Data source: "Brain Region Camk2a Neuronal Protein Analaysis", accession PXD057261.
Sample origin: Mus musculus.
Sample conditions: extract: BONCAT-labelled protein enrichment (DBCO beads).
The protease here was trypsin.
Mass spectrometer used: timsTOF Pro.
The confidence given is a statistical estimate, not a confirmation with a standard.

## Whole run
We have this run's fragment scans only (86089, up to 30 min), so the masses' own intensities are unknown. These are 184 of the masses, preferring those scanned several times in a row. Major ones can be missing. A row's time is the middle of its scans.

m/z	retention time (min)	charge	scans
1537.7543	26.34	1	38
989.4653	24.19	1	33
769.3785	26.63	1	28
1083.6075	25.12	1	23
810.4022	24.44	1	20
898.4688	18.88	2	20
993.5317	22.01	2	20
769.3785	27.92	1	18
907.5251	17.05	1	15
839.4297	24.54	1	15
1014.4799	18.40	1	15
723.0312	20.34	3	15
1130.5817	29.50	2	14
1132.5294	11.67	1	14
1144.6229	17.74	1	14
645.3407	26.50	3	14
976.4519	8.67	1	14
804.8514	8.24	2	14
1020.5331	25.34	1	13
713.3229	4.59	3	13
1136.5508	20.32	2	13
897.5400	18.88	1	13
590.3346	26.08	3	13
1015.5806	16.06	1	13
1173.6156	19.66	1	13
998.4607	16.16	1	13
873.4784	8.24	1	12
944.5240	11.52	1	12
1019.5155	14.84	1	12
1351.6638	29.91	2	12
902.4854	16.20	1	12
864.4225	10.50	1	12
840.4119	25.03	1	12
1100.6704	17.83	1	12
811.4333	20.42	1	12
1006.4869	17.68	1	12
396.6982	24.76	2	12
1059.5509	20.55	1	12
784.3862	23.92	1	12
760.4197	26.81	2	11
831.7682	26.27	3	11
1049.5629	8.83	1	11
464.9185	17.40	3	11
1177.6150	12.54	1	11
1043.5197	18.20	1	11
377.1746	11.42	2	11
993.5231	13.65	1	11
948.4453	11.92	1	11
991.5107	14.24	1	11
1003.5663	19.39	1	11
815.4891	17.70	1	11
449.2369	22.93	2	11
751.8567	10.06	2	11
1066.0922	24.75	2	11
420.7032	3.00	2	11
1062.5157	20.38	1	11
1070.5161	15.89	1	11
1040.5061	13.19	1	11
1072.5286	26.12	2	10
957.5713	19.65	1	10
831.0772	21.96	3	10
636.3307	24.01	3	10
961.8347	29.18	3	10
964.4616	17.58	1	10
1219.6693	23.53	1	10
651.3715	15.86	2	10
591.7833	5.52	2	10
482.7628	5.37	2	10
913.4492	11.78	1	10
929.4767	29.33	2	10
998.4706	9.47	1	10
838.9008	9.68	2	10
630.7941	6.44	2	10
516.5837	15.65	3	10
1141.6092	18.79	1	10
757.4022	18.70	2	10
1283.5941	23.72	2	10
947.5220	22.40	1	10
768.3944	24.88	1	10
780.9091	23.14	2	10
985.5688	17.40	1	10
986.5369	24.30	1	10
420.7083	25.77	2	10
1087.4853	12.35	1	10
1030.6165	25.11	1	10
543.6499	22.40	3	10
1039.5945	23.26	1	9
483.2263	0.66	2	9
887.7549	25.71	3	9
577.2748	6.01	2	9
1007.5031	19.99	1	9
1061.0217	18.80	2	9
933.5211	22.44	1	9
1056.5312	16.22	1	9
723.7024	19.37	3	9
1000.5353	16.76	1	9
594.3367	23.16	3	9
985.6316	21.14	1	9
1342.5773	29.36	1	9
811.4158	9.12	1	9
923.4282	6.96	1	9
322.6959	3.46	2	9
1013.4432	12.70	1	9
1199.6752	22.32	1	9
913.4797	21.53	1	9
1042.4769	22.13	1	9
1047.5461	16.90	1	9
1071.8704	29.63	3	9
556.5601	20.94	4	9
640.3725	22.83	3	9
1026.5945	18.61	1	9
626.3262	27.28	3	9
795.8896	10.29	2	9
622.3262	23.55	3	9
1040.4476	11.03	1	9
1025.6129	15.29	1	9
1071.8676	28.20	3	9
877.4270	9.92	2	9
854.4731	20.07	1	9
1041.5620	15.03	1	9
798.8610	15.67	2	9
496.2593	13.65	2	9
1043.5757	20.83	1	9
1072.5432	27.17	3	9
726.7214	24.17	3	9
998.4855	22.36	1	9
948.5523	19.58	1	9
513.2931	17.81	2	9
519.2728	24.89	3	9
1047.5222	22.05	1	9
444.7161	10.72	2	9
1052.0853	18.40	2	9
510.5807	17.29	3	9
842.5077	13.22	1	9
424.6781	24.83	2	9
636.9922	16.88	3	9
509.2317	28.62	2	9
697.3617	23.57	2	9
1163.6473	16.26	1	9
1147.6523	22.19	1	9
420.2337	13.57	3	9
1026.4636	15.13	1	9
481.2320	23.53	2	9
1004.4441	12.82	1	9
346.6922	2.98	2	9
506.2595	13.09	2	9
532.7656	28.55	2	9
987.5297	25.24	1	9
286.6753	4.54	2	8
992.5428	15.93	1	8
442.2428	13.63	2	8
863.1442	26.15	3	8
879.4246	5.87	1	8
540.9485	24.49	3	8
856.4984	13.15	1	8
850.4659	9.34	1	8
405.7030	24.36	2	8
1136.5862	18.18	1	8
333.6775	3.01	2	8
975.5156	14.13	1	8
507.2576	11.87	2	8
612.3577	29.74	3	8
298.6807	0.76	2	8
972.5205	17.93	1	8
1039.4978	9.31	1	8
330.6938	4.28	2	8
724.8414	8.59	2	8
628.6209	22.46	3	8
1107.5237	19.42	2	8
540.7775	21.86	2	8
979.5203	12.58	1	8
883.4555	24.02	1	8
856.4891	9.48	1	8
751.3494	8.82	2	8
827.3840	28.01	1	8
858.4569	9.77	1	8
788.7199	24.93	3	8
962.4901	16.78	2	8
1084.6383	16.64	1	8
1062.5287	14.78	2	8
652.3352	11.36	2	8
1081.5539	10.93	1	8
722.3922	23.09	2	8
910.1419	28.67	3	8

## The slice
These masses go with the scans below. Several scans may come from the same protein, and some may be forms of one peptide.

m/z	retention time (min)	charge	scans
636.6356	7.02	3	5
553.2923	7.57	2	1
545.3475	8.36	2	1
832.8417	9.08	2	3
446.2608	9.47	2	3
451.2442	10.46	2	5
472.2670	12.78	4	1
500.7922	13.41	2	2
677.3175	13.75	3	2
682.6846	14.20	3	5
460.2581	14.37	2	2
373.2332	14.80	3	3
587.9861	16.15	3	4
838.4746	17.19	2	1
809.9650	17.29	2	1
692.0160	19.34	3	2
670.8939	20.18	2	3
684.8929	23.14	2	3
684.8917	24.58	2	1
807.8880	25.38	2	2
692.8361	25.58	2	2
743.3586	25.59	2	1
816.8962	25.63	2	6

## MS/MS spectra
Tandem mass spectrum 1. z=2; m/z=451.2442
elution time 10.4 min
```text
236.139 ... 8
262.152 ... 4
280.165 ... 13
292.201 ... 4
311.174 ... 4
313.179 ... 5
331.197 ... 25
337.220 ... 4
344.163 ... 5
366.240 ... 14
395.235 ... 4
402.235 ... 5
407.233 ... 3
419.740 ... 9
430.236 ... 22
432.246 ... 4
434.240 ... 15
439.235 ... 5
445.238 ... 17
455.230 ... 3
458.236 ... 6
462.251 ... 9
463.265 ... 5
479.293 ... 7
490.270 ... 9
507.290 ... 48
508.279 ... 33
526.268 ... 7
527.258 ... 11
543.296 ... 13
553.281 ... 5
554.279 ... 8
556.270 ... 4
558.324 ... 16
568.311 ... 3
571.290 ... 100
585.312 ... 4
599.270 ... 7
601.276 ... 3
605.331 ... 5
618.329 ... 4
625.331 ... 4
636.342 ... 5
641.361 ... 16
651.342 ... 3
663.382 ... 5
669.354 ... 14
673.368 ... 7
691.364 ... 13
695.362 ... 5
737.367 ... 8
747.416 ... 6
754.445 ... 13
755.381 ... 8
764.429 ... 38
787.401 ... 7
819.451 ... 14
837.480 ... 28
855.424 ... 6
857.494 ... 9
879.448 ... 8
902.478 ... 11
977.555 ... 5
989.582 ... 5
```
Leading candidate: M(ox)LT(-h2o)INPSK
Match probability: 90%
Protein: Calcium/calmodulin-dependent protein kinase type II subunit alpha (Camk2a, P11798)
Labelled peaks:
571.29 b5
507.29 b5-64
331.20 y3
445.24 y4
558.32 y5
641.36 y6
543.30 a5
280.17 b3-64
754.45 y7
737.37 b7-18
755.38 b7
439.24 b4-18
553.28 b5-18
344.16 b3

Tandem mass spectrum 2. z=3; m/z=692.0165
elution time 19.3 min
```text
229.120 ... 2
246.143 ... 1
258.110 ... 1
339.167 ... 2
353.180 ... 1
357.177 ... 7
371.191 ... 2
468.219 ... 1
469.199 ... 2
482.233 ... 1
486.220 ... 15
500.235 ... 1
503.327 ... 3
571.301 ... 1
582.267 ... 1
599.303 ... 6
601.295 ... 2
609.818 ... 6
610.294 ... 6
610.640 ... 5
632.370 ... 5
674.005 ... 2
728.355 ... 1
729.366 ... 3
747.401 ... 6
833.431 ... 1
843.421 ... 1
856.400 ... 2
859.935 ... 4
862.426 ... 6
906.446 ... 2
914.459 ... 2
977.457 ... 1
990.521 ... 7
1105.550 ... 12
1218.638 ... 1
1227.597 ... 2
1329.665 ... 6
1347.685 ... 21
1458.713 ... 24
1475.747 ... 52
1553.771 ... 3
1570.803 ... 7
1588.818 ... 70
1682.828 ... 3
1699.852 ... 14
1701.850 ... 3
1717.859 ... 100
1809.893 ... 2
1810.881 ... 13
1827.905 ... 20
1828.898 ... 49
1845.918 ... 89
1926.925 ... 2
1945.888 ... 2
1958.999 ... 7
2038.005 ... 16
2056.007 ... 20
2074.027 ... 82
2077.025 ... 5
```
Leading candidate: (fo)-SIQEIQELDKDDESLRK
Match probability: 75%
Alternative assignments: S(fo)IQEIQELDKDDESLRK, 10%
Protein: Rho GDP-dissociation inhibitor 1 (Arhgdia, Q99PT1)
Labelled peaks, assuming the first:
1717.86 y14
1845.92 y15
2074.03 prec
1588.82 y13
1475.75 y12
1828.90 y15-17
1458.71 y12-17
1347.69 y11
1827.91 y15-18
486.22 b4
1699.85 y14-18
1105.55 y9
1570.80 y13-18
1959.00 y16
357.18 b3
990.52 y8
862.43 y7
599.30 b5
609.82 y10^2
1329.67 y11-18
747.40 y6
632.37 y5
729.37 y12-18^2
503.33 y4
469.20 b4-17
856.40 b7
229.12 b2
339.17 b3-18
914.46 y15-18^2
371.19 internal-IQE
353.18 internal-IQE-18
500.24 internal-EIQE
1218.64 y10
258.11 internal-QE

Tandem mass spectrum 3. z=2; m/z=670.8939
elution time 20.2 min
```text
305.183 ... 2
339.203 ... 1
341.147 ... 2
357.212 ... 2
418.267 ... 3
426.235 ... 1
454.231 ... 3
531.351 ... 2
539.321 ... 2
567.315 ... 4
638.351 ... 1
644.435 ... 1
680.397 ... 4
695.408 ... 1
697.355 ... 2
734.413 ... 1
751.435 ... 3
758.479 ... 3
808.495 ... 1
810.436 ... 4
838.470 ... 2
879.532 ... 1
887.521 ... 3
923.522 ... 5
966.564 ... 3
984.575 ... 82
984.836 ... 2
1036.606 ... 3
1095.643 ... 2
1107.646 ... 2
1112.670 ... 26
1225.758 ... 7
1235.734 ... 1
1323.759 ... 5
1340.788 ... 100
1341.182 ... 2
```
Leading candidate: DLKPENLLLASK
Match probability: 99%
Protein: Calcium/calmodulin-dependent protein kinase type II subunit alpha (Camk2a, P11798) (or a close relative)
Labelled peaks:
1340.79 prec
984.58 y9
1112.67 y10
1225.76 y11
923.52 b8
567.32 internal-PENLL
680.40 internal-PENLLL
810.44 b7
454.23 internal-PENL
887.52 y8
418.27 y4
1036.61 b9
758.48 y7
966.56 y9-18
1095.64 y10-17
305.18 y3
531.35 y5
1107.65 b10
341.15 internal-PEN
357.21 b3
697.36 b6
644.44 y6
339.20 b3-18

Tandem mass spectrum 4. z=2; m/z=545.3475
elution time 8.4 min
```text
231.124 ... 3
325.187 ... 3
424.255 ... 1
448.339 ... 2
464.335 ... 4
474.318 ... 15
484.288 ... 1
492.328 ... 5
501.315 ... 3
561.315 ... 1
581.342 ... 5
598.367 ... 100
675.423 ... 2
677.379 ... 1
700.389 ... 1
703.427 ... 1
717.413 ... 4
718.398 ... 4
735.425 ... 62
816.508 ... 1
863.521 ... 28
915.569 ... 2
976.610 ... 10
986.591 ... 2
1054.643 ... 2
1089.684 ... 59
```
Leading candidate: LLKHPNIVR
Match probability: 99%
Protein: Calcium/calmodulin-dependent protein kinase type II subunit alpha (Camk2a, P11798) (or a close relative)
Labelled peaks:
598.37 y5
735.43 y6
1089.68 prec
863.52 y7
474.32 b4-18
976.61 y8
492.33 b4
581.34 y5-17
464.34 a4
718.40 y6-17
501.32 y4
325.19 internal-PNI
915.57 b8
703.43 b6
484.29 y4-17
816.51 b7
424.26 internal-PNIV

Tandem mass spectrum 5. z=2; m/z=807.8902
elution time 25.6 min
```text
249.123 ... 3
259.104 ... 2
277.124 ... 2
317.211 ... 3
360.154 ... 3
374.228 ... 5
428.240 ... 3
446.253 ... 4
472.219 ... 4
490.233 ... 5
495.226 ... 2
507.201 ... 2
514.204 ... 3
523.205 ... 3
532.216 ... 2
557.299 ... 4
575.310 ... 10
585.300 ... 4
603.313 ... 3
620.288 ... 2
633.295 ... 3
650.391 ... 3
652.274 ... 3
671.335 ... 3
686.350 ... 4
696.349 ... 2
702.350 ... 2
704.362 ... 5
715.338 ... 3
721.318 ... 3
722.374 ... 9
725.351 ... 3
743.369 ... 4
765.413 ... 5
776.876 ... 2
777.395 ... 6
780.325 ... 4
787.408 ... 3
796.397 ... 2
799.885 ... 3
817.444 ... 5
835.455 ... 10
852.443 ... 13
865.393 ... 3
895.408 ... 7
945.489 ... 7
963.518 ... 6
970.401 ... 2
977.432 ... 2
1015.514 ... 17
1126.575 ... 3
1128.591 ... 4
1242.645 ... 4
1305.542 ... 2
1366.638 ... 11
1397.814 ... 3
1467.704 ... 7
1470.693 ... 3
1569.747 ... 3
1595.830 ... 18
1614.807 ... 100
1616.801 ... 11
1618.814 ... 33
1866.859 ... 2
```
Leading candidate: FTEE(-h2o)YQLFEELGK
Match probability: 50%
Alternative assignments: FTE(-h2o)EYQLFEELGK, 40%
Protein: Calcium/calmodulin-dependent protein kinase type II subunit alpha (Camk2a, P11798)
Labelled peaks, assuming the first:
1366.64 y11
835.46 y7
575.31 y5
722.37 y6
1467.70 y12
945.49 y8-18
963.52 y8
817.44 y7-18
704.36 y6-18
446.25 y4
557.30 y5-18
780.33 b6
249.12 b2
652.27 b5
1126.58 y9
360.15 b3-18
725.35 y12-18^2

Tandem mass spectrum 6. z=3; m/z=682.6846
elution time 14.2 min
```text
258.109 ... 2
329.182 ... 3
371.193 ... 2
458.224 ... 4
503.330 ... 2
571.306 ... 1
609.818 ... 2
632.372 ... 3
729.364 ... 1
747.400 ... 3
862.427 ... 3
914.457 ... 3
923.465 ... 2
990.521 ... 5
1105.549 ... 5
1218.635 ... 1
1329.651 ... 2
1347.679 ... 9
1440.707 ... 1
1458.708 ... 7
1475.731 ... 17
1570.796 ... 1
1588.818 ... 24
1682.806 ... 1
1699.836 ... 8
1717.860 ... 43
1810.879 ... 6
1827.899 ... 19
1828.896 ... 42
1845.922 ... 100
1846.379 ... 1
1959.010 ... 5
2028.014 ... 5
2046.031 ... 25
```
Leading candidate: SIQEIQELDKDDESLRK
Match probability: 99%
Protein: Rho GDP-dissociation inhibitor 1 (Arhgdia, Q99PT1)
Labelled peaks:
1845.92 y15
1717.86 y14
1828.90 y15-17
2046.03 prec
1588.82 y13
1827.90 y15-18
1475.73 y12
1347.68 y11
1699.84 y14-18
1458.71 y12-17
1105.55 y9
990.52 y8
1959.01 y16
458.22 b4
862.43 y7
747.40 y6
914.46 y15-18^2
632.37 y5
329.18 b3
923.47 y15^2
609.82 y10^2
371.19 internal-IQE
503.33 y4
258.11 internal-QE
1218.64 y10
1570.80 y13-18
729.36 y12-18^2
571.31 b5

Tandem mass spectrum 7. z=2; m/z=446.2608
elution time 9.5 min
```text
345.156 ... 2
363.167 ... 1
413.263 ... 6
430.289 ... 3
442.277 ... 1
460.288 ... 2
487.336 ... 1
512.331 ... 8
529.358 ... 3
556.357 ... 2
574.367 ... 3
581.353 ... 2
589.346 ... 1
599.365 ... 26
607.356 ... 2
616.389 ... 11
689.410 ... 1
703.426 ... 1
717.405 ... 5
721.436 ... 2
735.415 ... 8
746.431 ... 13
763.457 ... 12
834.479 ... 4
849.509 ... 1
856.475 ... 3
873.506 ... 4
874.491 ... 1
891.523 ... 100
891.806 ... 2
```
Leading candidate: GAFSVVRR
Match probability: 99%
Protein: Calcium/calmodulin-dependent protein kinase type II subunit alpha (Camk2a, P11798) (or a close relative)
Labelled peaks:
891.52 prec
599.37 y5-17
746.43 y6-17
763.46 y6
616.39 y5
512.33 y4-17
413.26 y3-17
717.41 b7
529.36 y4
430.29 y3
345.16 b4-18
689.41 a7
442.28 internal-SVVR
363.17 b4

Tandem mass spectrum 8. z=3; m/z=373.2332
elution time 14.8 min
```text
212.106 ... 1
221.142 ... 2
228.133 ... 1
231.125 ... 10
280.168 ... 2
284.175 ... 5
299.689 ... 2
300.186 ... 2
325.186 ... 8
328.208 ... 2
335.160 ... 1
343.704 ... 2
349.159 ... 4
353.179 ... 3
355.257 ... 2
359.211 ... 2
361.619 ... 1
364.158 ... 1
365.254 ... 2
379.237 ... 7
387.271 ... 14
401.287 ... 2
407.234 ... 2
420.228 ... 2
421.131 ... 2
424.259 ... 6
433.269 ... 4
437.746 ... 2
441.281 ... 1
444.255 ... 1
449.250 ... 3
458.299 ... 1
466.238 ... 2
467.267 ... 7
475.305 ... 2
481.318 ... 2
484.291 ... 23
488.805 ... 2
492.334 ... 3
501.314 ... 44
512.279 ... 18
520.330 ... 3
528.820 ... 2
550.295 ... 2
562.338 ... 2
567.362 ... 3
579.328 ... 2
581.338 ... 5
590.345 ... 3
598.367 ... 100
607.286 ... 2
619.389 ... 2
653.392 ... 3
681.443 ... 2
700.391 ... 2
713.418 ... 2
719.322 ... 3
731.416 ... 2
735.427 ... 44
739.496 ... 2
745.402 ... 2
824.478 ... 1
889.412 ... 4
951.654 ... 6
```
Relative to scan 4, the neutral mass is about 28.00 Da heavier. Shared peaks include that scan's y4, y5 and y6. Moved by the same mass: scan 4's b4 to 520.33, b6 to 731.42.
Leading candidate: (fo)-LLKHPNIVR
Match probability: 90%
Protein: Calcium/calmodulin-dependent protein kinase type II subunit alpha (Camk2a, P11798) (or a close relative)
Labelled peaks:
598.37 y5
735.43 y6
501.31 y4
484.29 y4-17
387.27 y3
325.19 internal-PNI
581.34 y5-17
349.16 internal-HPN
520.33 b4
300.19 b5-18^2
299.69 y5^2
713.42 b6-18
731.42 b6
365.25 b3-18
488.81 y8^2
228.13 internal-NI

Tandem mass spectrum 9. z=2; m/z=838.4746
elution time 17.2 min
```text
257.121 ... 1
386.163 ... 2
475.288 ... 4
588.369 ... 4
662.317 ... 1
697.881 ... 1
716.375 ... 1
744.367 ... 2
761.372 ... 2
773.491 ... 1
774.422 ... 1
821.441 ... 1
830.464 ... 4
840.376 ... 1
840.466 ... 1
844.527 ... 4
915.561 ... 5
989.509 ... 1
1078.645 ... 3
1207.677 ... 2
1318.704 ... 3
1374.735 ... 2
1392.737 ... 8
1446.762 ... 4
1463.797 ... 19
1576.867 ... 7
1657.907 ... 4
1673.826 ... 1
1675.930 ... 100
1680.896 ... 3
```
Leading candidate: VLAGQEYAAK(cam)IINTK
Match probability: 90%
Protein: Calcium/calmodulin-dependent protein kinase type II subunit alpha (Camk2a, P11798)
Labelled peaks:
1675.93 prec
1463.80 y13
1392.74 y12
1576.87 y14
915.56 y8
1446.76 y13-17
475.29 y4
588.37 y5
844.53 y7
1318.70 y11-17
1078.65 y9
744.37 b7-17
1207.68 y10
1374.74 y12-18
761.37 b7
773.49 y6

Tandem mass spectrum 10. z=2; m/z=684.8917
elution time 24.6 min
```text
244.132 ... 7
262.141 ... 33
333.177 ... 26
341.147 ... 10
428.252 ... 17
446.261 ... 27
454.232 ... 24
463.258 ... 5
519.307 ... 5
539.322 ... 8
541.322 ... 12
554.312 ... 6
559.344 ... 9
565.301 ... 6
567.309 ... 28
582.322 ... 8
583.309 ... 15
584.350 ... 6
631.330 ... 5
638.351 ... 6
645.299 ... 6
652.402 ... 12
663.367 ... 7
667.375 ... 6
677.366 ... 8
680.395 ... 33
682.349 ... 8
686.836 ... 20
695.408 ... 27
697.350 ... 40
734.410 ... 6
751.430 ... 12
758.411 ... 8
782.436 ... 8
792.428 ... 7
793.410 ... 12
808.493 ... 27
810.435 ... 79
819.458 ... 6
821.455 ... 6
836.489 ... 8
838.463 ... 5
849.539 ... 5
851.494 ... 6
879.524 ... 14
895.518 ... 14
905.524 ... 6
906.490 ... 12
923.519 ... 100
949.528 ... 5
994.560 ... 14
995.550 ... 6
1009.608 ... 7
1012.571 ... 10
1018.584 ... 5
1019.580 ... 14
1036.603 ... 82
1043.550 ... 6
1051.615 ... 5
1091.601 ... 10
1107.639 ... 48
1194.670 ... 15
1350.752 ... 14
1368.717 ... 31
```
Compared with scan 3, the neutral mass is about 28.00 Da heavier. The peaks in common include that scan's b6, b7, b8, b9 and b10. Moved by the same mass: scan 3's y3 to 333.18, y4 to 446.26, y5 to 559.34, y9 to 1012.57.
Leading candidate: DLKPENLLLASK(fo)
Match probability: 85%
Protein: Calcium/calmodulin-dependent protein kinase type II subunit alpha (Camk2a, P11798) (or a close relative)
Labelled peaks:
923.52 b8
1036.60 b9
810.44 b7
1107.64 b10
697.35 b6
680.40 internal-PENLLL
262.14 y2
567.31 internal-PENLL
446.26 y4
333.18 y3
454.23 internal-PENL
428.25 y4-18
583.31 b5
1194.67 b11
895.52 a8
994.56 y9-18
1019.58 b9-17
906.49 b8-17
793.41 b7-17
341.15 internal-PEN
1012.57 y9
559.34 y5
782.44 a7
244.13 y2-18
792.43 b7-18
565.30 b5-18
1018.58 b9-18

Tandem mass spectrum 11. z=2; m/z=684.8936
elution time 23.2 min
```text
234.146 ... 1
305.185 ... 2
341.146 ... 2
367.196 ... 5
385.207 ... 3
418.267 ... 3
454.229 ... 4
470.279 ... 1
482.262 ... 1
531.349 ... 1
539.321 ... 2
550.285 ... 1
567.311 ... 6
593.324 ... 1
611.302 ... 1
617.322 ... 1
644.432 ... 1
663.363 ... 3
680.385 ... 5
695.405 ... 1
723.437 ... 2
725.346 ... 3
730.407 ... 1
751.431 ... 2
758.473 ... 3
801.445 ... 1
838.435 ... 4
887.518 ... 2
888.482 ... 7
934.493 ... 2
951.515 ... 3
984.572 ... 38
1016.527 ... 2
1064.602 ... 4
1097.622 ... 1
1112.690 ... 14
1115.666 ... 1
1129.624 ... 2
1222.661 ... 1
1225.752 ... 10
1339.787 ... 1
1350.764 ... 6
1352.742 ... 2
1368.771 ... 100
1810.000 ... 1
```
Against scan 3, the neutral mass is about 28.00 Da heavier. Shared peaks include that scan's y3, y4, y5, y6, y7, y8, y9 and y11. Moved by the same mass: that scan's b3 to 385.21, b6 to 725.35, b7 to 838.44, b8 to 951.52, b9 to 1064.60.
Leading candidate: (fo)-DLKPENLLLASK
Match probability: 75%
Protein: Calcium/calmodulin-dependent protein kinase type II subunit alpha (Camk2a, P11798) (or a close relative), if the peptide is right
Labelled peaks:
1368.77 prec
984.57 y9
1225.75 y11
567.31 internal-PENLL
367.20 b3-18
838.44 b7
454.23 internal-PENL
1064.60 b9
951.52 b8
758.47 y7
418.27 y4
385.21 b3
725.35 b6
341.15 internal-PEN
305.19 y3
934.49 b8-17
887.52 y8
531.35 y5
611.30 b5
644.43 y6
234.15 y2
482.26 b4
1222.66 b11

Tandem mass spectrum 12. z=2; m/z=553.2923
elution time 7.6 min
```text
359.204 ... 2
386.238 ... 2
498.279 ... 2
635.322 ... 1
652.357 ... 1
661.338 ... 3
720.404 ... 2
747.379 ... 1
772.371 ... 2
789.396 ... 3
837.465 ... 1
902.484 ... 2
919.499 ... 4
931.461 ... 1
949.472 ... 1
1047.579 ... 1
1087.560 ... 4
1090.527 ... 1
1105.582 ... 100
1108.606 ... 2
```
Leading candidate: GELQYRPSR
Match probability: 90%
Protein: TBC1 domain family member 10B (Tbc1d10b, Q8BHL3)
Labelled peaks:
1105.58 prec
919.50 y7
789.40 y6-17
661.34 y5-17
902.48 y7-17
359.20 y3
498.28 y4-17
931.46 b8
747.38 b6

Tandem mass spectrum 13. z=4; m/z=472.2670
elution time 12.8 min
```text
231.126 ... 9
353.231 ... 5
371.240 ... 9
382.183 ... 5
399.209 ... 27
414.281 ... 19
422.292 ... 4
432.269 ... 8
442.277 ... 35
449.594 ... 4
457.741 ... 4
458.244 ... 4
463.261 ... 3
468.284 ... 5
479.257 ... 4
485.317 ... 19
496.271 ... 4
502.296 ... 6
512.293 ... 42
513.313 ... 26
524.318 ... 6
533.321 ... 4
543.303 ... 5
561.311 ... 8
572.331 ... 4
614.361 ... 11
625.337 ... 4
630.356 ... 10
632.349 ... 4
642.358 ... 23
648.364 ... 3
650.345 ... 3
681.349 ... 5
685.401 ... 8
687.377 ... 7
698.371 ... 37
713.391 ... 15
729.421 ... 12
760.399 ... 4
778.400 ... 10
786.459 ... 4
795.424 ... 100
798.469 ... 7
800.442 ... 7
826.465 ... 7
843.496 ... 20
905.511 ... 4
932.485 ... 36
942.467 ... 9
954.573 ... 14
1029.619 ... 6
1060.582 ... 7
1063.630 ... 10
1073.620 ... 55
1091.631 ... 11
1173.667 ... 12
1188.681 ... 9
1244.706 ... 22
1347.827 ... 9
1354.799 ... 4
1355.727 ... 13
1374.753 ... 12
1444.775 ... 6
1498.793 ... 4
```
Leading candidate: RITAAEALKHPWISHR
Match probability: 99%
Protein: Calcium/calmodulin-dependent protein kinase type II subunit alpha (Camk2a, P11798)
Labelled peaks:
795.42 y6
1073.62 b10-18
512.29 y4
698.37 y5
932.49 y7
442.28 b4
399.21 y3
513.31 b5
642.36 b6
1244.71 y10
414.28 a4
485.32 a5
713.39 b7
954.57 b9
1355.73 y11-18
1173.67 y9
1374.75 b12
1091.63 b10
614.36 a6
1063.63 a10
778.40 y6-17
371.24 b3
1188.68 b11
685.40 a7
1060.58 y8
687.38 y11^2
1444.78 y12
382.18 y3-17
681.35 y5-17
353.23 b3-18
458.24 y7-18^2 M+1
1498.79 y13-17
457.74 y7-18^2
625.34 b6-17

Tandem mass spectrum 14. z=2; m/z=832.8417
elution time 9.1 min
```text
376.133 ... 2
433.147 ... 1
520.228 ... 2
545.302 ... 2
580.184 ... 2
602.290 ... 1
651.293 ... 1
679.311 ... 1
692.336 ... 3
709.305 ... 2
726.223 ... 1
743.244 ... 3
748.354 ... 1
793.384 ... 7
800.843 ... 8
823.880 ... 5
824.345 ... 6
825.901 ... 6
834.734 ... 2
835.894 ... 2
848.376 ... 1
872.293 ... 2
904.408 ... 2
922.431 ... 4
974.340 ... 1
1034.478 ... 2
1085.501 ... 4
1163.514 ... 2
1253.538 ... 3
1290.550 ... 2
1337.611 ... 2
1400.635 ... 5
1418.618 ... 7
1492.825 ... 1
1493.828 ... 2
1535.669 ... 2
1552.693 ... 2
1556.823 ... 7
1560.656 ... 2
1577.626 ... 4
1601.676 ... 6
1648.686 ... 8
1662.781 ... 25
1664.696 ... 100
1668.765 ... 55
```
Leading candidate: SC(cam)QGM(ox)YETM(ox)EQLR
Match probability: 90%
Protein: TBC1 domain family member 10B (Tbc1d10b, Q8BHL3)
Labelled peaks:
793.38 y6
922.43 y7
1577.63 y12
1085.50 y8
692.34 y5
743.24 b6
709.31 y11^2
872.29 b7
904.41 y7-18
376.13 b3
545.30 y4
580.18 b5
433.15 b4
726.22 b6-17

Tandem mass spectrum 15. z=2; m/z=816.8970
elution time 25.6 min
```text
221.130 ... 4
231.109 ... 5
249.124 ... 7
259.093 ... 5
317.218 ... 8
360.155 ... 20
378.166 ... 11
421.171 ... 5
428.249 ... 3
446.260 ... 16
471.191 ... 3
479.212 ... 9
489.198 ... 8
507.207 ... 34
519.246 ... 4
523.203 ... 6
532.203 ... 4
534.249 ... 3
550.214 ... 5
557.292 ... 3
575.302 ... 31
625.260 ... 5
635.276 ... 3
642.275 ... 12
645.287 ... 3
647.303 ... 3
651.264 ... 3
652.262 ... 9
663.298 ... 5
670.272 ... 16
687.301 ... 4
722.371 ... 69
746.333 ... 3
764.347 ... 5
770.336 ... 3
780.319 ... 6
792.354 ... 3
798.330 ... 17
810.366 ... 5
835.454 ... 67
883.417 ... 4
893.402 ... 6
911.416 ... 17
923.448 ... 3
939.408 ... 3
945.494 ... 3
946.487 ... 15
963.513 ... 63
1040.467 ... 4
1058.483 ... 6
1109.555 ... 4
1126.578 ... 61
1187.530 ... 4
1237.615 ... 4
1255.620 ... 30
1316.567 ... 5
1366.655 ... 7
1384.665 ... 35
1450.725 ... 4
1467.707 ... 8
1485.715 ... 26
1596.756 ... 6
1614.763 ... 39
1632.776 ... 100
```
Leading candidate: FTEEYQLFEELGK
Match probability: 99%
Protein: Calcium/calmodulin-dependent protein kinase type II subunit alpha (Camk2a, P11798)
Labelled peaks:
1632.78 prec
722.37 y6
835.45 y7
963.51 y8
1126.58 y9
1384.67 y11
507.21 b4
575.30 y5
1255.62 y10
1485.72 y12
360.16 b3-18
798.33 b6
911.42 b7
446.26 y4
670.27 b5
946.49 y8-17
642.28 a5
378.17 b3
652.26 b5-18
479.21 a4
1467.71 y12-18
317.22 y3
489.20 b4-18
1366.66 y11-18
249.12 b2
523.20 internal-TEEY
1058.48 b8
780.32 b6-18
893.40 b7-18
259.09 internal-EE
550.21 internal-EEYQ
421.17 internal-EYQ
1316.57 b10
1109.56 y9-17
221.13 a2
1237.62 y10-18
519.25 internal-LFEE
1040.47 b8-18
1187.53 b9
883.42 a7
557.29 y5-18
428.25 y4-18
770.34 a6

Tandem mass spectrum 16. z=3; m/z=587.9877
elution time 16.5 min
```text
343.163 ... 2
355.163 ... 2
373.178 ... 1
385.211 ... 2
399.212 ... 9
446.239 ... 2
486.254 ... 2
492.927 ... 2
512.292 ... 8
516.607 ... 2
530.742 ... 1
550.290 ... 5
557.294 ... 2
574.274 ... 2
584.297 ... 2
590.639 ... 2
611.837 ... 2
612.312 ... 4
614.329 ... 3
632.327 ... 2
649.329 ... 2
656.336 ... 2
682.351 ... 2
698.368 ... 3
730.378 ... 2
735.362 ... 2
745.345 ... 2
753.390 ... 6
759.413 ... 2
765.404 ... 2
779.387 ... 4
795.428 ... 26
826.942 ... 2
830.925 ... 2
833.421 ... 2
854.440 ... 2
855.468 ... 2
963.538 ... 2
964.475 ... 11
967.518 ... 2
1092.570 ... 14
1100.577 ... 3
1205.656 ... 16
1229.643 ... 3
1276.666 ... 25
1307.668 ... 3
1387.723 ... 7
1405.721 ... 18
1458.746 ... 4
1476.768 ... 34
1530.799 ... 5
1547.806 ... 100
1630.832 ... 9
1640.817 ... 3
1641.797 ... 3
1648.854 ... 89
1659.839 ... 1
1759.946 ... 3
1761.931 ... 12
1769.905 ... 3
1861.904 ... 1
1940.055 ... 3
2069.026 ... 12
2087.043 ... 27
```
Leading candidate: none found

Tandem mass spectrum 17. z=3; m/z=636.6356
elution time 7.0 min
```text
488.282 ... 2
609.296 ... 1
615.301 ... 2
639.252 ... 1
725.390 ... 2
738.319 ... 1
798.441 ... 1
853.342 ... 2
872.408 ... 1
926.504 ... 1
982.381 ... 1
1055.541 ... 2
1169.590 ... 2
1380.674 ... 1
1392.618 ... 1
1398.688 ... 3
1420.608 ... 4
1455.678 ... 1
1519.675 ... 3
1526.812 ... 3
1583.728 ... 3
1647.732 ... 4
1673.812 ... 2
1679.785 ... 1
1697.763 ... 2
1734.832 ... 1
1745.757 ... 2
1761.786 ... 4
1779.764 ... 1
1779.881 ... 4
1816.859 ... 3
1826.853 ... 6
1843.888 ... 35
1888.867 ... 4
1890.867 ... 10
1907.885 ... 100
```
Leading candidate: not identified

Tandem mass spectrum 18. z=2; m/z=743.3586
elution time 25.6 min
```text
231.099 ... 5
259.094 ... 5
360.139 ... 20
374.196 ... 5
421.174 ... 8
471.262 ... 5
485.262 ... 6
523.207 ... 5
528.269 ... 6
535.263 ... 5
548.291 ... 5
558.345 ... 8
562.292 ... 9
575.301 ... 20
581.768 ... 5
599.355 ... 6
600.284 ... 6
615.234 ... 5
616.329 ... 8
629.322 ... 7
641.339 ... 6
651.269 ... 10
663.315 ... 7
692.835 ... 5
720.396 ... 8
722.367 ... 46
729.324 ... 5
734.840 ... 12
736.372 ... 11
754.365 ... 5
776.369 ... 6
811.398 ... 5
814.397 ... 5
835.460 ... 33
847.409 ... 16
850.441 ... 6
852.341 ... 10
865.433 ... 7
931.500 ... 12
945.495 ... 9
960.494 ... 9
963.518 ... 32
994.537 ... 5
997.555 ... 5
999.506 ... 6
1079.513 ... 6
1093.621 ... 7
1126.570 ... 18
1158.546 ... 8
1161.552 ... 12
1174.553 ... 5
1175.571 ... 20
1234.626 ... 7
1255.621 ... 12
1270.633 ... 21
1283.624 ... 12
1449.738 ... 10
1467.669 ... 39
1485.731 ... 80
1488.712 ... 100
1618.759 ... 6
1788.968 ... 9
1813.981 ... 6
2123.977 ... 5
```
Against scan 15, this peptide measures about 147.08 Da lighter. Shared peaks include scan 15's y5, y6, y7, y8, y9 and y10. Shifted by that mass: scan 15's b4 to 360.14 (b3 here), b5 to 523.21 (b4 here), b6 to 651.27 (b5 here).
Leading candidate: TEEYQLFEELGK
Match probability: 99%
Protein: Calcium/calmodulin-dependent protein kinase type II subunit alpha (Camk2a, P11798)
Labelled peaks:
722.37 y6
835.46 y7
963.52 y8
360.14 b3
575.30 y5
1126.57 y9
734.84 prec-17^2
1255.62 y10
651.27 b5
945.50 y8-18
421.17 internal-EYQ
231.10 b2
523.21 b4
692.84 y11^2

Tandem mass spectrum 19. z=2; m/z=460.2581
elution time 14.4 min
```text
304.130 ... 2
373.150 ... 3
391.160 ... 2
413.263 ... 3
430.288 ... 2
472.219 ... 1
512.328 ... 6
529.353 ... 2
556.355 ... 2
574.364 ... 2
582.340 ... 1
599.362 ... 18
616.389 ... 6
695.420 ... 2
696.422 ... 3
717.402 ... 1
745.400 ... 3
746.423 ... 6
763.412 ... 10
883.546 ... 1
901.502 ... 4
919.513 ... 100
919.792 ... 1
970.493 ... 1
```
Relative to scan 7, this peptide measures about 27.99 Da heavier. Shared peaks include that scan's y3, y4 and y5. Shifted by that mass: scan 7's b4 to 391.16, b7 to 745.40.
Leading candidate: (fo)-GAFSVVRR
Match probability: 85%
Protein: Calcium/calmodulin-dependent protein kinase type II subunit alpha (Camk2a, P11798) (or a close relative)
Labelled peaks:
919.51 prec
599.36 y5-17
746.42 y6-17
616.39 y5
512.33 y4-17
413.26 y3-17
745.40 b7
373.15 b4-18
529.35 y4
304.13 b3
391.16 b4
430.29 y3
472.22 b5-18
717.40 a7

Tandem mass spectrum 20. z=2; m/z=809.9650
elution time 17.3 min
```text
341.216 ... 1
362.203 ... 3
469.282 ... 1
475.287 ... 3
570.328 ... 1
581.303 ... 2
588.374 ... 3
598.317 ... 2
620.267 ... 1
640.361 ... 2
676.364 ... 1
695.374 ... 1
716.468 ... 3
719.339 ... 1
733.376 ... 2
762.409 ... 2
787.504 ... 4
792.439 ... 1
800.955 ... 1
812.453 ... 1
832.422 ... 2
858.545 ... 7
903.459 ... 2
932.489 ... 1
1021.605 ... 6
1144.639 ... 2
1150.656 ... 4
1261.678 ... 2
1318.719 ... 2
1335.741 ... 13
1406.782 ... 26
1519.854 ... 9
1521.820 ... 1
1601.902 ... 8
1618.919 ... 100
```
Compared with scan 9, the neutral mass is about 57.02 Da lighter. Shared peaks include that scan's y4 and y5. Moved by the same mass: that scan's y6 to 716.47, y7 to 787.50, y8 to 858.55, y9 to 1021.61, y10 to 1150.66.
Leading candidate: VLAGQEYAAKIINTK
Match probability: 99%
Protein: Calcium/calmodulin-dependent protein kinase type II subunit alpha (Camk2a, P11798)
Labelled peaks:
1618.92 prec
1406.78 y13
1335.74 y12
1519.85 y14
858.55 y8
1021.61 y9
787.50 y7
1150.66 y10
716.47 y6
588.37 y5
362.20 y3
475.29 y4
1261.68 y11-17
903.46 b9
1318.72 y12-17
581.30 b6-17
832.42 b8
1144.64 b11
598.32 b6
695.37 y13-17^2
800.96 prec-18^2
341.22 b4
469.28 b5
570.33 a6

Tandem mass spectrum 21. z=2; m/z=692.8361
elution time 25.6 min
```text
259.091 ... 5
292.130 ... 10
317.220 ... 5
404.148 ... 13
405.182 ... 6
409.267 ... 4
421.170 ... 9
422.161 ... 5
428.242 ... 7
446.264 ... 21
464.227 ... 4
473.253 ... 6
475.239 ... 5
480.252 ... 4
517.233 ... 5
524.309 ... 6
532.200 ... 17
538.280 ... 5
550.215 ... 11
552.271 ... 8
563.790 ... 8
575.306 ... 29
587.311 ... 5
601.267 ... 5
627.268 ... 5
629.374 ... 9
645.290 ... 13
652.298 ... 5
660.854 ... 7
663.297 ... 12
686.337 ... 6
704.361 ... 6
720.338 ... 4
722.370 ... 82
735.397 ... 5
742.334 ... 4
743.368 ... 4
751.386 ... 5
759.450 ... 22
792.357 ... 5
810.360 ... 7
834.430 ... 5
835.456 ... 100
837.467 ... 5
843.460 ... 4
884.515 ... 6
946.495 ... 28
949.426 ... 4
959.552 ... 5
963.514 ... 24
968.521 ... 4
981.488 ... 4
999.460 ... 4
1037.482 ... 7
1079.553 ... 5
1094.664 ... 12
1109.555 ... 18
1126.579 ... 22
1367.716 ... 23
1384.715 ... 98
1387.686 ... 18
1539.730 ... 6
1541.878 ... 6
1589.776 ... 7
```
Compared with scan 18, this peptide measures about 101.05 Da lighter. Shared peaks include that scan's y5, y6, y7, y8 and y9. Moved by the same mass: scan 18's b3 to 259.09 (b2 here), b4 to 422.16 (b3 here), b5 to 550.22 (b4 here).
Leading candidate: EEYQLFEELGK
Match probability: 99%
Protein: Calcium/calmodulin-dependent protein kinase type II subunit alpha (Camk2a, P11798)
Labelled peaks:
835.46 y7
722.37 y6
575.31 y5
946.50 y8-17
963.51 y8
1126.58 y9
446.26 y4
1109.56 y9-17
532.20 b4-18
645.29 b5-18
404.15 b3-18
663.30 b5
550.22 b4
292.13 internal-YQ
421.17 internal-EYQ
563.79 y9^2
810.36 b6
428.24 y4-18
704.36 y6-18
473.25 y8-18^2
259.09 b2
422.16 b3
792.36 b6-18
317.22 y3

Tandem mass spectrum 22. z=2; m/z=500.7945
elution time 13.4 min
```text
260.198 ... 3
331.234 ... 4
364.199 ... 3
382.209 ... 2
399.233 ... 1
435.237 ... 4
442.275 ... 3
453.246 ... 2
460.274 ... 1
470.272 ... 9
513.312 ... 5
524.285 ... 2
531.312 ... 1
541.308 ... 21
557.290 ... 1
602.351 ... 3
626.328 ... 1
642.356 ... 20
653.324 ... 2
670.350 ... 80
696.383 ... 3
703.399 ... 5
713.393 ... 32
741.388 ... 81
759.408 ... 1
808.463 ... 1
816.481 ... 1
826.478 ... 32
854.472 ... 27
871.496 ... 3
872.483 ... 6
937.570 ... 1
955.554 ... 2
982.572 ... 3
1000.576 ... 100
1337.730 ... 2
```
Leading candidate: (fo)-RITAAEALK
Match probability: 90%
Protein: Calcium/calmodulin-dependent protein kinase type II subunit alpha (Camk2a, P11798)
Labelled peaks:
1000.58 prec
741.39 b7
670.35 b6
713.39 a7
826.48 a8
854.47 b8
541.31 b5
642.36 a6
470.27 b4
703.40 y7
513.31 a5
331.23 y3
602.35 y6
260.20 y2
442.28 a4
453.25 b4-17
524.29 b5-17
653.32 b6-17
382.21 b3-17
399.23 b3
531.31 y5
460.27 y4
816.48 y8

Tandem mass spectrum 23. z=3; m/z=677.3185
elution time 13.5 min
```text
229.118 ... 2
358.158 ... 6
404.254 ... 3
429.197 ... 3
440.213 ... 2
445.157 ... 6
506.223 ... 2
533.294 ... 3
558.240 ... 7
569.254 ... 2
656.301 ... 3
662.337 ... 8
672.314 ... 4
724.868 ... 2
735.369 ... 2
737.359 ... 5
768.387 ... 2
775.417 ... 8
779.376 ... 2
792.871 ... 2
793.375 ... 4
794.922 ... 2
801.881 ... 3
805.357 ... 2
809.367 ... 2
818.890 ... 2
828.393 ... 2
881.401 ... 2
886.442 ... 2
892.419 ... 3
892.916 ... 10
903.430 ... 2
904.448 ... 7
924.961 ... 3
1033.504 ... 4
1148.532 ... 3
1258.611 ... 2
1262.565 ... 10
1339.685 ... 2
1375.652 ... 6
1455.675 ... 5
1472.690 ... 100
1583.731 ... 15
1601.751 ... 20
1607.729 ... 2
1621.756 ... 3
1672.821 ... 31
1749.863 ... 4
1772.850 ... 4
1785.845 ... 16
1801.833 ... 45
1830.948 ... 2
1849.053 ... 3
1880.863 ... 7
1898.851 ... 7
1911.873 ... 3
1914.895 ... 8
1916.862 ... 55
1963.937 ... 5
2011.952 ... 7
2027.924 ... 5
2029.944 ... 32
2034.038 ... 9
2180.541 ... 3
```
Leading candidate: IDEAEPLNDEELEEKEK
Match probability: 99%
Protein: SWI/SNF-related matrix-associated actin-dependent regulator of chromatin subfamily A member 5 (Smarca5, Q91ZW3)
Labelled peaks:
1472.69 y12
1916.86 y16
1801.83 y15
2029.94 prec
1672.82 y14
1601.75 y13
1583.73 y13-18
1262.57 y10
892.92 y15-17^2
775.42 y6
662.34 y5
904.45 y7
1898.85 y16-18
558.24 b5
1375.65 y11
445.16 internal-DEAE
358.16 b3
1455.68 y12-17
1033.50 y8
533.29 y4
892.42 y15-18^2
429.20 b4
404.25 y3
1148.53 y9
886.44 y7-18
768.39 b7
229.12 b2
569.25 internal-PLNDE
440.21 internal-PLND
792.87 y13-17^2
828.39 y14-17^2

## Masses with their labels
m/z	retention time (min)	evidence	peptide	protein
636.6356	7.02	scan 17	unknown	-
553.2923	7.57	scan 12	GELQYRPSR	Tbc1d10b
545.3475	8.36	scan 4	LLKHPNIVR	Camk2a (or a close relative)
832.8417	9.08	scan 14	SC(cam)QGM(ox)YETM(ox)EQLR	Tbc1d10b
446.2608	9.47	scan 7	GAFSVVRR	Camk2a (or a close relative)
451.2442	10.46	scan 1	M(ox)LT(-h2o)INPSK	Camk2a
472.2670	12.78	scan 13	RITAAEALKHPWISHR	Camk2a
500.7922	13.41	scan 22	(fo)-RITAAEALK	Camk2a
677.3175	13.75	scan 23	IDEAEPLNDEELEEKEK	Smarca5
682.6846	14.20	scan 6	SIQEIQELDKDDESLRK	Arhgdia
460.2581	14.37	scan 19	(fo)-GAFSVVRR	Camk2a (or a close relative)
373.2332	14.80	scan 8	(fo)-LLKHPNIVR	Camk2a (or a close relative)
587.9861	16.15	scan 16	unknown	-
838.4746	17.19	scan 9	VLAGQEYAAK(cam)IINTK	Camk2a
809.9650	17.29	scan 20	VLAGQEYAAKIINTK	Camk2a
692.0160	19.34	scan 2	(fo)-SIQEIQELDKDDESLRK (site uncertain)	Arhgdia
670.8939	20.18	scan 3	DLKPENLLLASK	Camk2a (or a close relative)
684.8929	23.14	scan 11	(fo)-DLKPENLLLASK (uncertain)	Camk2a (or a close relative), if the peptide is right
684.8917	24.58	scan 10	DLKPENLLLASK(fo)	Camk2a (or a close relative)
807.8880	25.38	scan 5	FTEE(-h2o)YQLFEELGK (site uncertain)	Camk2a
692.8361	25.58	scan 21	EEYQLFEELGK	Camk2a
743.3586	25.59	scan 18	TEEYQLFEELGK	Camk2a
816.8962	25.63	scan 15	FTEEYQLFEELGK	Camk2a

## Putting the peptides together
- Scans 1, 3, 4, 5, 7, 8, 9, 10, 13, 15, 18, 19, 20, 21 and 22: 10 peptides of Calcium/calmodulin-dependent protein kinase type II subunit alpha (Camk2a, P11798). These scans cover residues 9-29, 33-47, 66-74, 135-146 and 251-274 of its 478 residues. 3 of the peptides could also come from a close relative. Scan 11 may belong here too.
- Scans 12 and 14: 2 peptides of TBC1 domain family member 10B (Tbc1d10b, Q8BHL3). These scans cover residues 558-570 and 612-620 of its 798 residues.